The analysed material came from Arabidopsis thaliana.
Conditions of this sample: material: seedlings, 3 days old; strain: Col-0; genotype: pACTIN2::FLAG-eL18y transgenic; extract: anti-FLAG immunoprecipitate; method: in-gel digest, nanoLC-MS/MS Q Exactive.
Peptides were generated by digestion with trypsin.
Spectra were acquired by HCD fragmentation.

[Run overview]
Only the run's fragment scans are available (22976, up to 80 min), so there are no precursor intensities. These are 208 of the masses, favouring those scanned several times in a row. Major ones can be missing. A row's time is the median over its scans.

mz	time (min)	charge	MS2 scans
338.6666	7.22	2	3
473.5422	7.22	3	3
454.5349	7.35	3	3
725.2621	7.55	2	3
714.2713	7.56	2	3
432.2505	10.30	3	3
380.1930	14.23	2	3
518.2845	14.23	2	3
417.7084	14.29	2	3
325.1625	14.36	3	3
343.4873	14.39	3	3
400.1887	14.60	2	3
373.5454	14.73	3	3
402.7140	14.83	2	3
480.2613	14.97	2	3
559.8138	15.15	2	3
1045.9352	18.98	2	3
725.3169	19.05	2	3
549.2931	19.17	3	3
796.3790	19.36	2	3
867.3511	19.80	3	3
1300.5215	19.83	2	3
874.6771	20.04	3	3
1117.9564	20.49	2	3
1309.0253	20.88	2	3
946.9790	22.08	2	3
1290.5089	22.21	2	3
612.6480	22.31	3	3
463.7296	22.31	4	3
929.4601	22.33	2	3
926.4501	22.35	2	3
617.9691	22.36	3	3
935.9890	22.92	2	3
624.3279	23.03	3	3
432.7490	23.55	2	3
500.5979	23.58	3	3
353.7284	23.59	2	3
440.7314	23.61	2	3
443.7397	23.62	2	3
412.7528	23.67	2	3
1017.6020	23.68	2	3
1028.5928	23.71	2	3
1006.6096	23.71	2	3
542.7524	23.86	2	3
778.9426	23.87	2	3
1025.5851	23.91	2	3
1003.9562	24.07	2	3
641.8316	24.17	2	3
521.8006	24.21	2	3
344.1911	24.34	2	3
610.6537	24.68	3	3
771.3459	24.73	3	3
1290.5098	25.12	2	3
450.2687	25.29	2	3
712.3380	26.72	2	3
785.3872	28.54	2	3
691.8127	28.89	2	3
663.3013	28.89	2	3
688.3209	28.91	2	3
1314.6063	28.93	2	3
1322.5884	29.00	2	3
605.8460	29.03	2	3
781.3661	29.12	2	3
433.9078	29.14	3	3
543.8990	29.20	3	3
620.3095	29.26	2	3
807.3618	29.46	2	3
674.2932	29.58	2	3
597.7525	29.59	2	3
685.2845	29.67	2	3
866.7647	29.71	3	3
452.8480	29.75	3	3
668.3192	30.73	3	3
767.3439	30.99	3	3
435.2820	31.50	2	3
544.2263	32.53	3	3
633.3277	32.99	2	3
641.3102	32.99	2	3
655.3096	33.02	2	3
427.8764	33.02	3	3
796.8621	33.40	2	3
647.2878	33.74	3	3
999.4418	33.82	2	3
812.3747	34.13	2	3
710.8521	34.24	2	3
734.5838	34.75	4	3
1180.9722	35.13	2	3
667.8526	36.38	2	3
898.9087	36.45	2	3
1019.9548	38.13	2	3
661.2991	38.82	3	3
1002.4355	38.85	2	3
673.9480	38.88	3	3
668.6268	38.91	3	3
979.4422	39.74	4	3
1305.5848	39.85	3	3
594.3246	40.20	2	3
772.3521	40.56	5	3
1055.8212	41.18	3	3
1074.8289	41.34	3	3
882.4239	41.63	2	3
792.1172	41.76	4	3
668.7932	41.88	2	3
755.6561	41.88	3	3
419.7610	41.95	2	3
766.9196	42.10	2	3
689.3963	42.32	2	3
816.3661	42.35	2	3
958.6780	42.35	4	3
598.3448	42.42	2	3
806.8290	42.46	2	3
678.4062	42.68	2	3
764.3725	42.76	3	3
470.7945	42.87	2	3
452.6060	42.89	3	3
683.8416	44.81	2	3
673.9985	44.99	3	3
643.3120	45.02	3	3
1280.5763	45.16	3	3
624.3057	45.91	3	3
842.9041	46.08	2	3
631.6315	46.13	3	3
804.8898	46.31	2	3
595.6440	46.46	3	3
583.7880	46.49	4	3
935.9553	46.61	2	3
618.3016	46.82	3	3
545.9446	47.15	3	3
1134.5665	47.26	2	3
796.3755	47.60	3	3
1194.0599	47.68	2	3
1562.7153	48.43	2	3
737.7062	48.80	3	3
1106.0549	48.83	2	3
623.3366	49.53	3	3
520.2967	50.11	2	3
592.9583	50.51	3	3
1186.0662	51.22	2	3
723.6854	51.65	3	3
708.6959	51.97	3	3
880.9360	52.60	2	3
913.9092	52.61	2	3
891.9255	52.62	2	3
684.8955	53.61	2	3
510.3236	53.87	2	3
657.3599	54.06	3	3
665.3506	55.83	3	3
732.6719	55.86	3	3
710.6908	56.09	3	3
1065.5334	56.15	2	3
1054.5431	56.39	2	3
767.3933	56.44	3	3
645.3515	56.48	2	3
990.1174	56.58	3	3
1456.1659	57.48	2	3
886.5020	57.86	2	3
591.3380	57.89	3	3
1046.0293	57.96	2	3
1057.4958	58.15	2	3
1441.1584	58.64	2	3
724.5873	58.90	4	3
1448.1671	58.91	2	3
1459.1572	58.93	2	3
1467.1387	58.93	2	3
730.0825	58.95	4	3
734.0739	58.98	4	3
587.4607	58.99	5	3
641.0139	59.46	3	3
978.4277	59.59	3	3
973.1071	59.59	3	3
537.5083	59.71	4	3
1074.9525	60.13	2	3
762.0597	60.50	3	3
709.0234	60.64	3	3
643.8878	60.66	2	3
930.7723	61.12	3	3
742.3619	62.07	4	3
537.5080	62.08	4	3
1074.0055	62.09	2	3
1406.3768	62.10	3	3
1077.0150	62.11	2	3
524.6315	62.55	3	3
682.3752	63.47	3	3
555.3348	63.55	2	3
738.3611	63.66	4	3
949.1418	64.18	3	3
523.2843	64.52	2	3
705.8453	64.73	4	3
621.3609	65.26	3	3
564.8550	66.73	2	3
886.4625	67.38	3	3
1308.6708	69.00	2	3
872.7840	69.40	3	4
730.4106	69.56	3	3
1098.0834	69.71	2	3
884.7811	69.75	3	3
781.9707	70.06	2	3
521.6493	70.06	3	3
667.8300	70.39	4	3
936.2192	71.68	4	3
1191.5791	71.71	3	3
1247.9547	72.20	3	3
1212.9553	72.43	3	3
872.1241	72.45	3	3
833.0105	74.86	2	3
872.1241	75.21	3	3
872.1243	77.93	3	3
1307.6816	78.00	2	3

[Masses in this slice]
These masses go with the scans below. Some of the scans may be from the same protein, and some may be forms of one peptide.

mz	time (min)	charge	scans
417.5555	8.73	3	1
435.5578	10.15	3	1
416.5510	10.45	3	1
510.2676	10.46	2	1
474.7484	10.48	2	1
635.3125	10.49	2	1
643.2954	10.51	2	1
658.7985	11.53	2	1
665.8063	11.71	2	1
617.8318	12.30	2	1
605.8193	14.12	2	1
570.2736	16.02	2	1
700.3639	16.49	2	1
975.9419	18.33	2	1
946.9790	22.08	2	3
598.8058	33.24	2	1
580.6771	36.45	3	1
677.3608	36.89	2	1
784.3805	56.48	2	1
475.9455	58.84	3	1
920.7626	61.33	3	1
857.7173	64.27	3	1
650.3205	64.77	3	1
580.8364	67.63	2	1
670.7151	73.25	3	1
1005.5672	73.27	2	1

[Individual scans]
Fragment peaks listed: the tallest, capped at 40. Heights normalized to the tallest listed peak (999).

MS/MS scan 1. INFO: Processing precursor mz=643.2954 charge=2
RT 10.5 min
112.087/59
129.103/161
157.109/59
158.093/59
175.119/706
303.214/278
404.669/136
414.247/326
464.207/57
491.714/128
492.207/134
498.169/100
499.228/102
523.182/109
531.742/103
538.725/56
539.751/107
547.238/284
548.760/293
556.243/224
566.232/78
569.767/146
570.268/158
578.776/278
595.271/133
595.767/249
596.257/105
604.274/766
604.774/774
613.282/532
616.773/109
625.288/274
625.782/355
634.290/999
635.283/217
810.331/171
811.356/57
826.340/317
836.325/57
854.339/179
Fragment ions: -
Candidate: none found

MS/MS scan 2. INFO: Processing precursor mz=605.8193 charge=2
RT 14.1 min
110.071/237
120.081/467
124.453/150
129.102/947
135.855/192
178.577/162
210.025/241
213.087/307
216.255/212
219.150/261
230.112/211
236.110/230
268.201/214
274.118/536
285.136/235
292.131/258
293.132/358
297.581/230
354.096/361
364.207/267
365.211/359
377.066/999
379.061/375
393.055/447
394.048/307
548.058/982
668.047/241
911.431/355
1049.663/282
Fragment ions: -
Candidate: no reliable match

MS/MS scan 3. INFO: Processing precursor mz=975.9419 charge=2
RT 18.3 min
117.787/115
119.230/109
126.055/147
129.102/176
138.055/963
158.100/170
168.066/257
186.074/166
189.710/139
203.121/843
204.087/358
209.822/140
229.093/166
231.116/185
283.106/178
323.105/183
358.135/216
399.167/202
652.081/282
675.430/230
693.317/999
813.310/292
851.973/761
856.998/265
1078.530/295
Fragment ions:
  129.102 y1-H2O
  203.121 a2
  231.116 b2
  358.135 int. ENN
  399.167 b4-H2O
  693.317 y8
  1078.530 y12
Candidate: MVGENNEVTANVGGGSSSNK
Reliability: possible
Protein: Chaperone protein ClpC1, chloroplastic (CLPC1, Q9FI56), if the peptide is right

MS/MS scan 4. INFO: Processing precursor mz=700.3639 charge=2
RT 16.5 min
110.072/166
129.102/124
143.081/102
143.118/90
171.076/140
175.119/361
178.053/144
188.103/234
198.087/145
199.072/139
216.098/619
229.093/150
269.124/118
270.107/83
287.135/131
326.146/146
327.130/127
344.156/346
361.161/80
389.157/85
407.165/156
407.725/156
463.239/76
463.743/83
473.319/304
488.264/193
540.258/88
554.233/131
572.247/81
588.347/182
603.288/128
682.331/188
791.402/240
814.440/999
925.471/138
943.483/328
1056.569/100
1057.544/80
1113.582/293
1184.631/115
Fragment ions:
  175.119 y1
  188.103 a2
  198.087 b2-H2O
  199.072 b2-NH3
  216.098 b2
  269.124 b3-H2O
  270.107 b3-NH3
  287.135 b3
  326.146 b4-H2O
  327.130 b4-NH3
  344.156 b4
  407.725 y7²⁺
  463.239 y8-H2O²⁺
  463.743 y8-H2O²⁺ iso1
  473.319 y4
  588.347 y5
  814.440 y7
  925.471 y8-H2O
  943.483 y8
  1056.569 y9
  1113.582 y10
  1184.631 y11
Candidate: NTAGIEPEDVAKR
Reliability: confident
Protein: Glycine dehydrogenase (decarboxylating) 1, mitochondrial (GLDP1, Q94B78) (or a close relative)

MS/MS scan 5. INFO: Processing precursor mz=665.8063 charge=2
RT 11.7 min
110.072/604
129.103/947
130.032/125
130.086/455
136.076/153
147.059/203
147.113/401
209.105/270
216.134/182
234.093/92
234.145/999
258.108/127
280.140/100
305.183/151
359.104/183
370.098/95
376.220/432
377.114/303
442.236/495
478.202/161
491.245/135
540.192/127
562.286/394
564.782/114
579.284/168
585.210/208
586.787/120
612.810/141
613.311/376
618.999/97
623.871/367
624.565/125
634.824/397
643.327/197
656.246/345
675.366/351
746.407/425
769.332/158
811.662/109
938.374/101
Fragment ions: -
Candidate: unknown

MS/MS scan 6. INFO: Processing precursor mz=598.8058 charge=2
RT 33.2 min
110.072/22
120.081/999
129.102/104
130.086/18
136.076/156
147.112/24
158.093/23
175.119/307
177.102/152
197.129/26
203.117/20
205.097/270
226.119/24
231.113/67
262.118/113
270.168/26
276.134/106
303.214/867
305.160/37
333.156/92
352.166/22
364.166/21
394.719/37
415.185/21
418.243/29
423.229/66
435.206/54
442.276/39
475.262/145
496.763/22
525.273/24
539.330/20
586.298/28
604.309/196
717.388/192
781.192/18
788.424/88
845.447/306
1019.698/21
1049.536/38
Fragment ions:
  120.081 imm F
  158.093 y1-NH3
  175.119 y1
  177.102 a2
  205.097 b2
  262.118 int. GFG
  276.134 int. FGA
  303.214 y2
  333.156 int. GFGA
  352.166 b3
  394.719 y7²⁺
  415.185 int. LEGD
  418.243 y3
  423.229 y8²⁺
  475.262 y4
  496.763 y9²⁺
  525.273 y10²⁺
  586.298 y5-H2O
  604.309 y5
  717.388 y6
  788.424 y7
  845.447 y8
  1049.536 y10
Candidate: FGFGALEGDKR
Reliability: confident
Protein: FT-interacting protein 1 (FTIP1, Q9FL59)

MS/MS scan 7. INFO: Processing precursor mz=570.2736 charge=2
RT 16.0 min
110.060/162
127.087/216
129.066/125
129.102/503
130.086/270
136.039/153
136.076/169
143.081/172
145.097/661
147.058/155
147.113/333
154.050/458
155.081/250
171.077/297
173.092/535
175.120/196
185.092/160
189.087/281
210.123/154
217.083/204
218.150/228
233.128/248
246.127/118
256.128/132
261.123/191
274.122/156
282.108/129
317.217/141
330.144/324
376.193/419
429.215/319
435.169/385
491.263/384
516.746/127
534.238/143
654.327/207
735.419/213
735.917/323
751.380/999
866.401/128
Fragment ions:
  129.102 y1-H2O
  130.086 y1-NH3
  136.076 imm Y
  145.097 a2
  147.113 y1
  155.081 b2-H2O
  173.092 b2
  189.087 int. TD-CO
  217.083 int. TD
  218.150 y2
  233.128 int. PY-CO
  246.127 int. C[Propionamide]V-CO
  256.128 b3-H2O
  261.123 int. PY
  274.122 int. C[Propionamide]V
  317.217 y3
  376.193 y6²⁺
  435.169 int. PYC[Propionamide]
  491.263 y4
  534.238 int. PYC[Propionamide]V
  654.327 y5
  751.380 y6
  866.401 y7
Candidate: ATTDPYC[Propionamide]VAK
Reliability: probable
Protein: FT-interacting protein 1 (FTIP1, Q9FL59)

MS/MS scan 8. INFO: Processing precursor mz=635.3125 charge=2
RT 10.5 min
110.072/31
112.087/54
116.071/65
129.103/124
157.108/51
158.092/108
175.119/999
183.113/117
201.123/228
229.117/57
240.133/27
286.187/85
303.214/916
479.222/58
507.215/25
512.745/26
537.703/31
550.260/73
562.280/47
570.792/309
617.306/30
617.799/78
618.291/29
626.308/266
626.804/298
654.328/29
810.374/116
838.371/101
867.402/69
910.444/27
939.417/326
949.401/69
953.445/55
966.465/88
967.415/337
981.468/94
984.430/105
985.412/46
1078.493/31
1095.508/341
Fragment ions: -
Candidate: no peptide assigned

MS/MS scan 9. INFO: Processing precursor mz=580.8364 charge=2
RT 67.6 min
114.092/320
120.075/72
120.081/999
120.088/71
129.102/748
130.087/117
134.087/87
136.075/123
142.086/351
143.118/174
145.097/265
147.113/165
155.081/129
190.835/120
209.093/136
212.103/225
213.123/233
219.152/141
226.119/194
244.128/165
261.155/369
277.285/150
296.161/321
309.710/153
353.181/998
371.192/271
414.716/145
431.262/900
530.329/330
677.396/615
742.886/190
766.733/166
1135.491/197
Fragment ions:
  114.092 a1
  120.081 imm F
  129.102 y1-H2O
  130.087 y1-NH3
  142.086 b1
  147.113 y1
  213.123 b2
  244.128 y2-NH3
  261.155 y2
  296.161 b3-H2O
  353.181 b4-H2O
  371.192 b4
  431.262 y4
  530.329 y5
  677.396 y6
Candidate: [Acetyl]-VATGLFVGLNK
Reliability: confident
Protein: Large ribosomal subunit protein eL36x (RPL36C, Q9LZ57)

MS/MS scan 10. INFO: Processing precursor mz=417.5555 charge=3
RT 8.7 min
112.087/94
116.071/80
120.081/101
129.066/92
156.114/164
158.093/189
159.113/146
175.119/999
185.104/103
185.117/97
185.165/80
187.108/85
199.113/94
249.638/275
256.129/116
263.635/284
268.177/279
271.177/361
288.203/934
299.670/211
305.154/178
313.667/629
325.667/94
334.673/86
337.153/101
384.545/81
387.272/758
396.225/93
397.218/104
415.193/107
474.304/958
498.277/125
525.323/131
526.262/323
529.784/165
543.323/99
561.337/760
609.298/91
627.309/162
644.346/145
Fragment ions:
  112.087 imm R-NH3
  158.093 y1-NH3
  159.113 int. SV-CO
  175.119 y1
  187.108 int. SV
  199.113 b3-NH3²⁺
  263.635 b4-NH3²⁺
  268.177 b2-NH3
  271.177 y2-NH3
  288.203 y2
  337.153 b5-NH3²⁺
  387.272 y3
  396.225 precursor-CH4SO³⁺
  397.218 b3-NH3
  415.193 int. REE
  474.304 y4
  526.262 b4-NH3
  543.323 y5-H2O
  561.337 y5
Candidate: KREEM[Oxidation]SSVLR
Reliability: confident
Protein: Large ribosomal subunit protein eL36x (RPL36C, Q9LZ57) (or a close relative)

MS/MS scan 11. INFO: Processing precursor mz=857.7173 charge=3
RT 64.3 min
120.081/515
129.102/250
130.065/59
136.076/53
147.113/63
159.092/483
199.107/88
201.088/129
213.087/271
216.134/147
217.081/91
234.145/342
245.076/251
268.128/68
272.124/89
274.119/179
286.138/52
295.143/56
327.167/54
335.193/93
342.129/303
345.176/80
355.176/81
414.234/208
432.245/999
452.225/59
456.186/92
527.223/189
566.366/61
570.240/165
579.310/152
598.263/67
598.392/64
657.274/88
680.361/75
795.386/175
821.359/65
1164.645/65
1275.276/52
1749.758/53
Fragment ions:
  120.081 imm F
  129.102 y1-H2O
  147.113 y1
  199.107 int. PT
  201.088 int. AE
  213.087 int. PD
  216.134 y2-H2O
  217.081 int. DT
  234.145 y2
  245.076 int. DE
  268.128 int. PTS-H2O
  272.124 int. AEA
  274.119 int. SW
  286.138 int. PTS
  327.167 int. AASP
  335.193 y3
  342.129 int. PDE
  355.176 b3-H2O
  414.234 y4-H2O
  432.245 y4
  570.240 int. PDELD
  579.310 y5
  680.361 y6
  795.386 y7
Candidate: VSWAEAASPDELDEEFDTFPTSK
Reliability: probable
Protein: FT-interacting protein 1 (FTIP1, Q9FL59)

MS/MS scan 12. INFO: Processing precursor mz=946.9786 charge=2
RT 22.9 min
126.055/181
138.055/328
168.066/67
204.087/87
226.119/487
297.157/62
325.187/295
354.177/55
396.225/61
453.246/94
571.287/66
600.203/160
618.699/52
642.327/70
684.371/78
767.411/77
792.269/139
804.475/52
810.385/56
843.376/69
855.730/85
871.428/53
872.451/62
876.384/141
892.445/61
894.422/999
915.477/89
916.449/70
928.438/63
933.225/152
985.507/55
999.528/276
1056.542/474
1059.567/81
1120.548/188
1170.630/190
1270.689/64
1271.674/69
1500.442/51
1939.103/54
Fragment ions: -
Candidate: no confident match

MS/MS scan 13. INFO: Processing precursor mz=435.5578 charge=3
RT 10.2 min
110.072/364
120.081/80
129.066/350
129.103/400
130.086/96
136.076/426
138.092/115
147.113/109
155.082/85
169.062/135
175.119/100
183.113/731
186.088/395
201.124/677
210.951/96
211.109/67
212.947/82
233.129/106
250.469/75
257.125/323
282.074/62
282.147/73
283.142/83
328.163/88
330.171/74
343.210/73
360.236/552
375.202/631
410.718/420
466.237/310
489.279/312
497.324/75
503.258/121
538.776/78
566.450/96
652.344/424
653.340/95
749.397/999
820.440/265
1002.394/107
Fragment ions:
  129.066 int. AG
  136.076 imm Y
  175.119 y1
  186.088 int. GQ
  201.124 a2
  211.109 b2-H2O
  257.125 int. AGQ
  282.147 b3-H2O
  328.163 int. AGQA
  343.210 y2-NH3
  360.236 y2
  375.202 y5²⁺
  410.718 y6²⁺
  466.237 y7-NH3²⁺
  489.279 y3
  503.258 y8²⁺
  538.776 y9²⁺
  652.344 y4
  749.397 y5
  820.440 y6
Candidate: EVAGQAPYEK[Carbamidomethyl]R
Reliability: likely
Protein: Large ribosomal subunit protein eL36x (RPL36C, Q9LZ57) (or a close relative), if the peptide is right

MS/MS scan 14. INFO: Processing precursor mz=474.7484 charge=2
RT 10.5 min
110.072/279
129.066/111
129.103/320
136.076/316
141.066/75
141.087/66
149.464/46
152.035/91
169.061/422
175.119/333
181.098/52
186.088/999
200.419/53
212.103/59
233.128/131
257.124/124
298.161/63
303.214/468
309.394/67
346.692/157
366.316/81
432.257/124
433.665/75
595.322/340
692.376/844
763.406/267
Fragment ions:
  136.076 imm Y
  169.061 b2-NH3
  175.119 y1
  186.088 b2
  257.124 b3
  298.161 y4²⁺
  303.214 y2
  346.692 y5²⁺
  432.257 y3
  595.322 y4
  692.376 y5
  763.406 y6
Candidate: GQAPYEKR
Reliability: confident
Protein: Large ribosomal subunit protein eL36x (RPL36C, Q9LZ57) (or a close relative)

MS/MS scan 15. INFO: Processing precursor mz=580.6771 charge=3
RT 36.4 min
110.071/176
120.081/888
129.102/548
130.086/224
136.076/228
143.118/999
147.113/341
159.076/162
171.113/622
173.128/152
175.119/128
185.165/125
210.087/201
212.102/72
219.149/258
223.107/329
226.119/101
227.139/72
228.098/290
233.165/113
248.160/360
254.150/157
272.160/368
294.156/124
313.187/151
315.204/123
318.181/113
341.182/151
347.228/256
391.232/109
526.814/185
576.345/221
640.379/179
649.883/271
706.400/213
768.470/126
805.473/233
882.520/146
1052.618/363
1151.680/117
Fragment ions:
  110.071 imm H
  120.081 imm F
  129.102 y1-H2O
  130.086 y1-NH3
  143.118 a2
  147.113 y1
  159.076 int. TG
  171.113 b2
  248.160 y2
  254.150 b3-H2O
  272.160 b3
  294.156 int. GHV
  318.181 int. GLF
  347.228 y3
  526.814 y10²⁺
  576.345 y11²⁺
  640.379 y6
  649.883 y12²⁺
  768.470 y7
  882.520 y8
  1052.618 y10
  1151.680 y11
Candidate: VATGLFVGLNKGHVVTK
Reliability: confident
Protein: Large ribosomal subunit protein eL36x (RPL36C, Q9LZ57)

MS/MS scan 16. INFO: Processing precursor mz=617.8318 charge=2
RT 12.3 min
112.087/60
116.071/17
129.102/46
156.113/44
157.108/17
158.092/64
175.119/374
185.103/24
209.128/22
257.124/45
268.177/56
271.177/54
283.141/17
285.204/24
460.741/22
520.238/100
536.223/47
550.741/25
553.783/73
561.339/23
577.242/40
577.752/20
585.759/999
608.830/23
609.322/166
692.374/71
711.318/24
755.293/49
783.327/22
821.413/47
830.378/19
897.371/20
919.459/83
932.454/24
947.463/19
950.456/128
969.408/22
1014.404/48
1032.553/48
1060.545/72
Fragment ions:
  112.087 imm R-NH3
  157.108 y1-H2O
  158.092 y1-NH3
  175.119 y1
  268.177 b2-NH3
  271.177 y2-NH3
  285.204 b2
  553.783 y9²⁺
  561.339 y5
  608.830 precursor-H2O²⁺
  609.322 precursor-NH3²⁺
  692.374 y6
  821.413 y7
  830.378 b7-H2O
  932.454 y8-H2O
  947.463 b8
  950.456 y8
  1032.553 a9
  1060.545 b9
Candidate: KREEMSSVLR
Reliability: confident
Protein: Large ribosomal subunit protein eL36x (RPL36C, Q9LZ57) (or a close relative)

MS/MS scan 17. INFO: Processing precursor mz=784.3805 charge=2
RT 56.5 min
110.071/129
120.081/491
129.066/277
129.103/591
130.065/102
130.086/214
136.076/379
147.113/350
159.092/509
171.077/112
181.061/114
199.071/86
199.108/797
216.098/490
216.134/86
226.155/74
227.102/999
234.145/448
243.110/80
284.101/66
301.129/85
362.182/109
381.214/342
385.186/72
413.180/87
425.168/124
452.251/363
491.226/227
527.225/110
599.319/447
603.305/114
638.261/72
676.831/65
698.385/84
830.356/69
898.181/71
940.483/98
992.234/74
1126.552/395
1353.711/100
Fragment ions:
  120.081 imm F
  129.103 y1-H2O
  130.086 y1-NH3
  147.113 y1
  159.092 imm W
  199.071 b2-NH3
  199.108 int. PE-CO
  216.098 b2
  216.134 y2-H2O
  227.102 int. PE
  234.145 y2
  243.110 int. NQ
  301.129 int. WN
  381.214 y3
  413.180 int. PEW
  425.168 b4-NH3
  452.251 y4
  527.225 int. NPEW
  599.319 y5
  676.831 y11²⁺
  698.385 y6
  940.483 y8
  1126.552 y9
Candidate: TNPEWNQVFAFSK
Reliability: confident
Protein: FT-interacting protein 1 (FTIP1, Q9FL59)

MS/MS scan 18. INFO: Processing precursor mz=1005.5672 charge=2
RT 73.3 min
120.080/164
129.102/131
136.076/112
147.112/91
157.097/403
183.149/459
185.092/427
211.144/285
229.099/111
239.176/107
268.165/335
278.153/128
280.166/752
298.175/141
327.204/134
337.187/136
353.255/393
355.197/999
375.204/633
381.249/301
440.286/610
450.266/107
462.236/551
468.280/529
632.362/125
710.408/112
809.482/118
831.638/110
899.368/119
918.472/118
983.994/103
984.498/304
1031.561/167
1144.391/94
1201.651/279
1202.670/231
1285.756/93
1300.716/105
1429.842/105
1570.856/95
Fragment ions:
  129.102 y1-H2O
  147.112 y1
  157.097 a2
  183.149 int. PI-CO
  185.092 b2
  211.144 int. PI
  229.099 int. PM
  268.165 int. PIG
  278.153 y2
  280.166 b3-H2O
  298.175 b3
  327.204 a4
  337.187 b4-H2O
  355.197 b4
  375.204 y3
  381.249 int. PIGI
  440.286 a5
  450.266 b5-H2O
  462.236 y4
  468.280 b5
  710.408 b7
  809.482 b8
  918.472 y9
  1031.561 y10
  1201.651 y12
  1300.716 y13
Candidate: SPIGILEVGILSAQGLSPMK
Reliability: confident
Protein: FT-interacting protein 1 (FTIP1, Q9FL59)

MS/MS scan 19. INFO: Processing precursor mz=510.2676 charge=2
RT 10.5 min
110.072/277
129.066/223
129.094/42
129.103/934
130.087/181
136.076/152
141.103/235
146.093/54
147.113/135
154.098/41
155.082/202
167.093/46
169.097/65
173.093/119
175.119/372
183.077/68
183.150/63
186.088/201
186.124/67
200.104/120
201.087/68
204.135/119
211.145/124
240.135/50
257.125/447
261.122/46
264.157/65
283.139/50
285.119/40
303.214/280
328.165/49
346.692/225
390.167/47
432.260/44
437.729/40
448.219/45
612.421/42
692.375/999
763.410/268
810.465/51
Compared with scan 14, this peptide measures about 71.04 Da heavier. Recurring here: that scan's y1, y2, y3, y5, y5²⁺ and y6. Moved by the same mass: scan 14's b2 to 257.125 (b3 here), b3 to 328.165 (b4 here).
Fragment ions:
  129.066 b2
  136.076 imm Y
  141.103 int. AP-CO
  169.097 int. AP
  175.119 y1
  186.088 int. GQ
  200.104 int. QA
  257.125 b3
  261.122 int. PY
  303.214 y2
  328.165 b4
  346.692 y5²⁺
  390.167 int. PYE
  432.260 y3
  437.729 y7-NH3²⁺
  692.375 y5
  763.410 y6
Candidate: AGQAPYEKR
Reliability: confident
Protein: Large ribosomal subunit protein eL36x (RPL36C, Q9LZ57) (or a close relative)

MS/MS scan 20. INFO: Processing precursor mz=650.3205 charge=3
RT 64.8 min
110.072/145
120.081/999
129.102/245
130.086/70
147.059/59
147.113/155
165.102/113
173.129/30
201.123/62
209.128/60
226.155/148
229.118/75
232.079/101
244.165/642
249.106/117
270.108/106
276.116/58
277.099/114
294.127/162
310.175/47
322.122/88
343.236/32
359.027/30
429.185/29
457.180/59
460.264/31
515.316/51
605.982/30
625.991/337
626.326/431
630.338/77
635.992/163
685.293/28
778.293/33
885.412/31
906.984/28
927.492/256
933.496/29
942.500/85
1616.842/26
Fragment ions:
  110.072 imm H
  120.081 imm F
  129.102 y1-H2O
  130.086 y1-NH3
  147.113 y1
  173.129 int. SL-CO
  201.123 int. SL
  226.155 y2-H2O
  229.118 int. ID
  244.165 y2
  294.127 a2
  322.122 b2
  343.236 y3
  457.180 int. GFDH
  515.316 y5
  630.338 y6
  778.293 b6
Candidate: FC[Propionamide]GFDHIDSLIDATVPK
Reliability: possible
Protein: Glycine dehydrogenase (decarboxylating) 1, mitochondrial (GLDP1, Q94B78), if the peptide is right

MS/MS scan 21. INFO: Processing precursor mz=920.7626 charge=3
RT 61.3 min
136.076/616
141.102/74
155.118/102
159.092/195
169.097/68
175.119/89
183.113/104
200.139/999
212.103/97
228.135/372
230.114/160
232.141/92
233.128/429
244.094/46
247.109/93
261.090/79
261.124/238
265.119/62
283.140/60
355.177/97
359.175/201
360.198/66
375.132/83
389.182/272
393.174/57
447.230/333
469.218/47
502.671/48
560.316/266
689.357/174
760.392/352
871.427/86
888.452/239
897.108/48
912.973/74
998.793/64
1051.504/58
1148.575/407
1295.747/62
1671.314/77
Fragment ions:
  136.076 imm Y
  141.102 int. PA-CO
  159.092 imm W
  169.097 int. PA
  175.119 y1
  200.139 a2
  212.103 int. NP
  228.135 b2
  230.114 int. TQ
  232.141 y2
  233.128 int. PY-CO
  244.094 int. EN
  247.109 int. YT-H2O
  261.090 int. ME
  261.124 int. PY
  265.119 int. YT
  283.140 int. NPA
  355.177 int. PAW
  359.175 b3
  360.198 y3
  375.132 int. MEN
  389.182 int. PYQ
  393.174 int. YTQ
  447.230 y4
  469.218 int. NPAW
  560.316 y5
  689.357 y6
  760.392 y7
  871.427 y8-NH3
  888.452 y8
  1051.504 y9
  1148.575 y10
Candidate: NIMENPAWYTQYTPYQAEISQGR
Reliability: confident
Protein: Glycine dehydrogenase (decarboxylating) 1, mitochondrial (GLDP1, Q94B78) (or a close relative)

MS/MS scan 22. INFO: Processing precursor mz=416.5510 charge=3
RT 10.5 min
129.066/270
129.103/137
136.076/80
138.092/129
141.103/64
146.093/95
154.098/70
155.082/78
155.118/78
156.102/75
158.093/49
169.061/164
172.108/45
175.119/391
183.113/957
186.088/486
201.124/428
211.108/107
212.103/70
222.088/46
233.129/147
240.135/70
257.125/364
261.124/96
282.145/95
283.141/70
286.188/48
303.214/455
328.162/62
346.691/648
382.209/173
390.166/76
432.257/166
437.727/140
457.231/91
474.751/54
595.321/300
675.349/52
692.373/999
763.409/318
Compared with scan 19, this peptide measures about 228.11 Da heavier. Recurring here: that scan's y1, y2, y3, y5, y5²⁺ and y6.
Fragment ions:
  129.066 int. AG
  136.076 imm Y
  158.093 y1-NH3
  175.119 y1
  186.088 int. GQ
  201.124 a2
  211.108 b2-H2O
  233.129 int. PY-CO
  257.125 int. AGQ
  261.124 int. PY
  282.145 b3-H2O
  286.188 y2-NH3
  303.214 y2
  328.162 int. AGQA
  346.691 y5²⁺
  382.209 y6²⁺
  390.166 int. PYE
  432.257 y3
  437.727 y7-NH3²⁺
  474.751 y8²⁺
  595.321 y4
  675.349 y5-NH3
  692.373 y5
  763.409 y6
Candidate: EVAGQAPYEKR
Reliability: confident
Protein: Large ribosomal subunit protein eL36x (RPL36C, Q9LZ57) (or a close relative)

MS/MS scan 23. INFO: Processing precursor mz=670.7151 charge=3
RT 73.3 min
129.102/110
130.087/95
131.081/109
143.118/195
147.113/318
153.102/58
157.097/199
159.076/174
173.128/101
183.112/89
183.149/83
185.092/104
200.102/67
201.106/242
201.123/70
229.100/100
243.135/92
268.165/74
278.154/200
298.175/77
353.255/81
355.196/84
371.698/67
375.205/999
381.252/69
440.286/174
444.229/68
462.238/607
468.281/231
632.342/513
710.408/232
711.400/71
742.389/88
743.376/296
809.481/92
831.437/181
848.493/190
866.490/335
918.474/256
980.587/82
The same neutral mass as scan 18, at another charge and at about the same time. Recurring here: that scan's b5, b7, b8, y1, y2, y3, y4 and y9.
Fragment ions:
  129.102 y1-H2O
  130.087 y1-NH3
  131.081 int. SA-CO
  147.113 y1
  157.097 a2
  159.076 int. SA
  173.128 int. LS-CO
  183.112 int. LS-H2O
  185.092 b2
  200.102 int. AQ
  201.106 int. PM-CO
  201.123 int. LS
  229.100 int. PM
  243.135 int. LE
  268.165 int. PIG
  278.154 y2
  298.175 b3
  355.196 b4
  371.698 y7-H2O²⁺
  375.205 y3
  381.252 int. PIGI
  440.286 a5
  444.229 y4-H2O
  462.238 y4
  468.281 b5
  632.342 y6
  710.408 b7
  742.389 y7-H2O
  743.376 y7-NH3
  809.481 b8
  831.437 y8
  848.493 b9-H2O
  866.490 b9
  918.474 y9
Candidate: SPIGILEVGILSAQGLSPMK
Reliability: confident
Protein: FT-interacting protein 1 (FTIP1, Q9FL59)

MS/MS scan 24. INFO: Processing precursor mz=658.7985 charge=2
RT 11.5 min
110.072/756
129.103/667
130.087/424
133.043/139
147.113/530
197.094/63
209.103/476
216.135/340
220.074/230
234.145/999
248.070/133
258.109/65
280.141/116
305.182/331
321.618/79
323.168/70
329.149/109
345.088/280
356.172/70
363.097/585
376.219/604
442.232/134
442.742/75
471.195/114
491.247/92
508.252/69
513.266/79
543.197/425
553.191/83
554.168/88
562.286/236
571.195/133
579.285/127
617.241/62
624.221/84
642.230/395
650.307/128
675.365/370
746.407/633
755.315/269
Fragment ions:
  110.072 imm H
  129.103 y1-H2O
  130.087 y1-NH3
  133.043 a1
  147.113 y1
  209.103 int. AH
  216.135 y2-H2O
  220.074 a2
  234.145 y2
  248.070 b2
  258.109 int. ADA
  280.141 int. AHA
  305.182 y3
  321.618 b6²⁺
  329.149 int. ADAA
  345.088 b3-H2O
  363.097 b3
  376.219 y4
  442.232 y9²⁺
  471.195 b9²⁺
  491.247 y5
  543.197 a5
  562.286 y6
  571.195 b5
  624.221 b6-H2O
  642.230 b6
  675.365 y7
  746.407 y8
  755.315 b7
Candidate: C[Carbamidomethyl]SDAHAIADAASK
Reliability: confident
Protein: Glycine dehydrogenase (decarboxylating) 1, mitochondrial (GLDP1, Q94B78)

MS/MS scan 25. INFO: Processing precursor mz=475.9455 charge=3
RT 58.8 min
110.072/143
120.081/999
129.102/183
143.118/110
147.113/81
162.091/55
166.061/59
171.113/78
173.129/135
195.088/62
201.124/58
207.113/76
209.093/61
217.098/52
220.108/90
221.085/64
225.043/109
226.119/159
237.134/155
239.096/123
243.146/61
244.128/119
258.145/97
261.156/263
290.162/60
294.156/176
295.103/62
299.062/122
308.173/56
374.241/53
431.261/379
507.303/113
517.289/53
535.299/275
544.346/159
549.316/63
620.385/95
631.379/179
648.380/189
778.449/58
Fragment ions:
  110.072 imm H
  120.081 imm F
  129.102 y1-H2O
  143.118 int. GL-CO
  147.113 y1
  171.113 int. GL
  173.129 int. SL-CO
  195.088 int. HG
  201.124 int. SL
  237.134 b2
  243.146 y2-H2O
  244.128 y2-NH3
  258.145 int. SLG
  261.156 y2
  294.156 b3
  308.173 int. HGL
  374.241 y3
  431.261 y4
  507.303 a6
  517.289 b6-H2O
  535.299 b6
  544.346 y5
  620.385 a7
  631.379 y6
  648.380 b7
  778.449 y7
Candidate: VHGLAGIFSLGLNK
Reliability: confident
Protein: Glycine dehydrogenase (decarboxylating) 1, mitochondrial (GLDP1, Q94B78)

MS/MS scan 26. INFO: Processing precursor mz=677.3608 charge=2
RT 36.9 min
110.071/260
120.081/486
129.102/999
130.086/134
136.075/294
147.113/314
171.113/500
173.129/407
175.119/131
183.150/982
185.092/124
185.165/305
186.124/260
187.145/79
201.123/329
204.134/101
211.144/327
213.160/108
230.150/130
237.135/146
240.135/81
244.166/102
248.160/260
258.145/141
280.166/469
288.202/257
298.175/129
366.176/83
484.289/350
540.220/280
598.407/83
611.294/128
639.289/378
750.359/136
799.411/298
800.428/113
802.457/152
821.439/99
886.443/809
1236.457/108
Fragment ions:
  110.071 imm H
  129.102 y1-H2O
  130.086 y1-NH3
  147.113 y1
  171.113 b2
  230.150 a3
  240.135 b3-H2O
  248.160 y2
  258.145 b3
  280.166 int. SPL-H2O
  298.175 int. SPL
  366.176 int. EHV
  484.289 y4
  540.220 int. SWEH
  750.359 int. PLSWEH
  799.411 y6
  886.443 y7
Candidate: LGSPLSWEHVTK
Reliability: confident
Protein: Aspartate aminotransferase, mitochondrial (ASP1, P46643)

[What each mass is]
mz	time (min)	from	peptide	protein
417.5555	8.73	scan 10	KREEM[Oxidation]SSVLR	RPL36C (or a close relative)
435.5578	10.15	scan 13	EVAGQAPYEK[Carbamidomethyl]R (uncertain)	RPL36C (or a close relative), if the peptide is right
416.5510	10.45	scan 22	EVAGQAPYEKR	RPL36C (or a close relative)
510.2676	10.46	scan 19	AGQAPYEKR	RPL36C (or a close relative)
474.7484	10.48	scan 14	GQAPYEKR	RPL36C (or a close relative)
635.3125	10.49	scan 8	unassigned	-
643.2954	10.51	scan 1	unassigned	-
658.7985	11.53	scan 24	C[Carbamidomethyl]SDAHAIADAASK	GLDP1
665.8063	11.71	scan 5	unassigned	-
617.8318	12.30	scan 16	KREEMSSVLR	RPL36C (or a close relative)
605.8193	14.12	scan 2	unassigned	-
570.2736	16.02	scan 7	ATTDPYC[Propionamide]VAK	FTIP1
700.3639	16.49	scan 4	NTAGIEPEDVAKR	GLDP1 (or a close relative)
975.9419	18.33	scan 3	MVGENNEVTANVGGGSSSNK (uncertain)	CLPC1, if the peptide is right
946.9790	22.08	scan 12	unassigned	-
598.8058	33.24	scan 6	FGFGALEGDKR	FTIP1
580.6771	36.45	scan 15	VATGLFVGLNKGHVVTK	RPL36C
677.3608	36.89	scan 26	LGSPLSWEHVTK	ASP1
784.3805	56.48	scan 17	TNPEWNQVFAFSK	FTIP1
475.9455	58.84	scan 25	VHGLAGIFSLGLNK	GLDP1
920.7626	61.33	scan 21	NIMENPAWYTQYTPYQAEISQGR	GLDP1 (or a close relative)
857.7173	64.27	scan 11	VSWAEAASPDELDEEFDTFPTSK	FTIP1
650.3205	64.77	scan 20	FC[Propionamide]GFDHIDSLIDATVPK (only a guess)	GLDP1, if the peptide is right
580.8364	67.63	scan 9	[Acetyl]-VATGLFVGLNK	RPL36C
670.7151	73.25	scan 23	SPIGILEVGILSAQGLSPMK	FTIP1
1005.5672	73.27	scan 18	SPIGILEVGILSAQGLSPMK	FTIP1

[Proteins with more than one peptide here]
- Scans 4, 21, 24 and 25: 4 peptides of Glycine dehydrogenase (decarboxylating) 1, mitochondrial (GLDP1, Q94B78). These scans cover residues 168-190, 431-444, 463-475 and 895-907 of its 1037 residues. 2 of the peptides could also come from a close relative. Scan 20 may belong here too.
- Scans 6, 7, 11, 17, 18 and 23: 5 peptides of FT-interacting protein 1 (FTIP1, Q9FL59). These scans cover residues 97-109, 326-336, 378-397, 403-412 and 668-690 of its 794 residues.
- Scans 9, 10, 14, 15, 16, 19 and 22: 6 peptides of Large ribosomal subunit protein eL36x (RPL36C, Q9LZ57). These scans cover residues 2-18, 45-55 and 85-94 of its 108 residues. 4 of the peptides could also come from a close relative. Scan 13 may belong here too.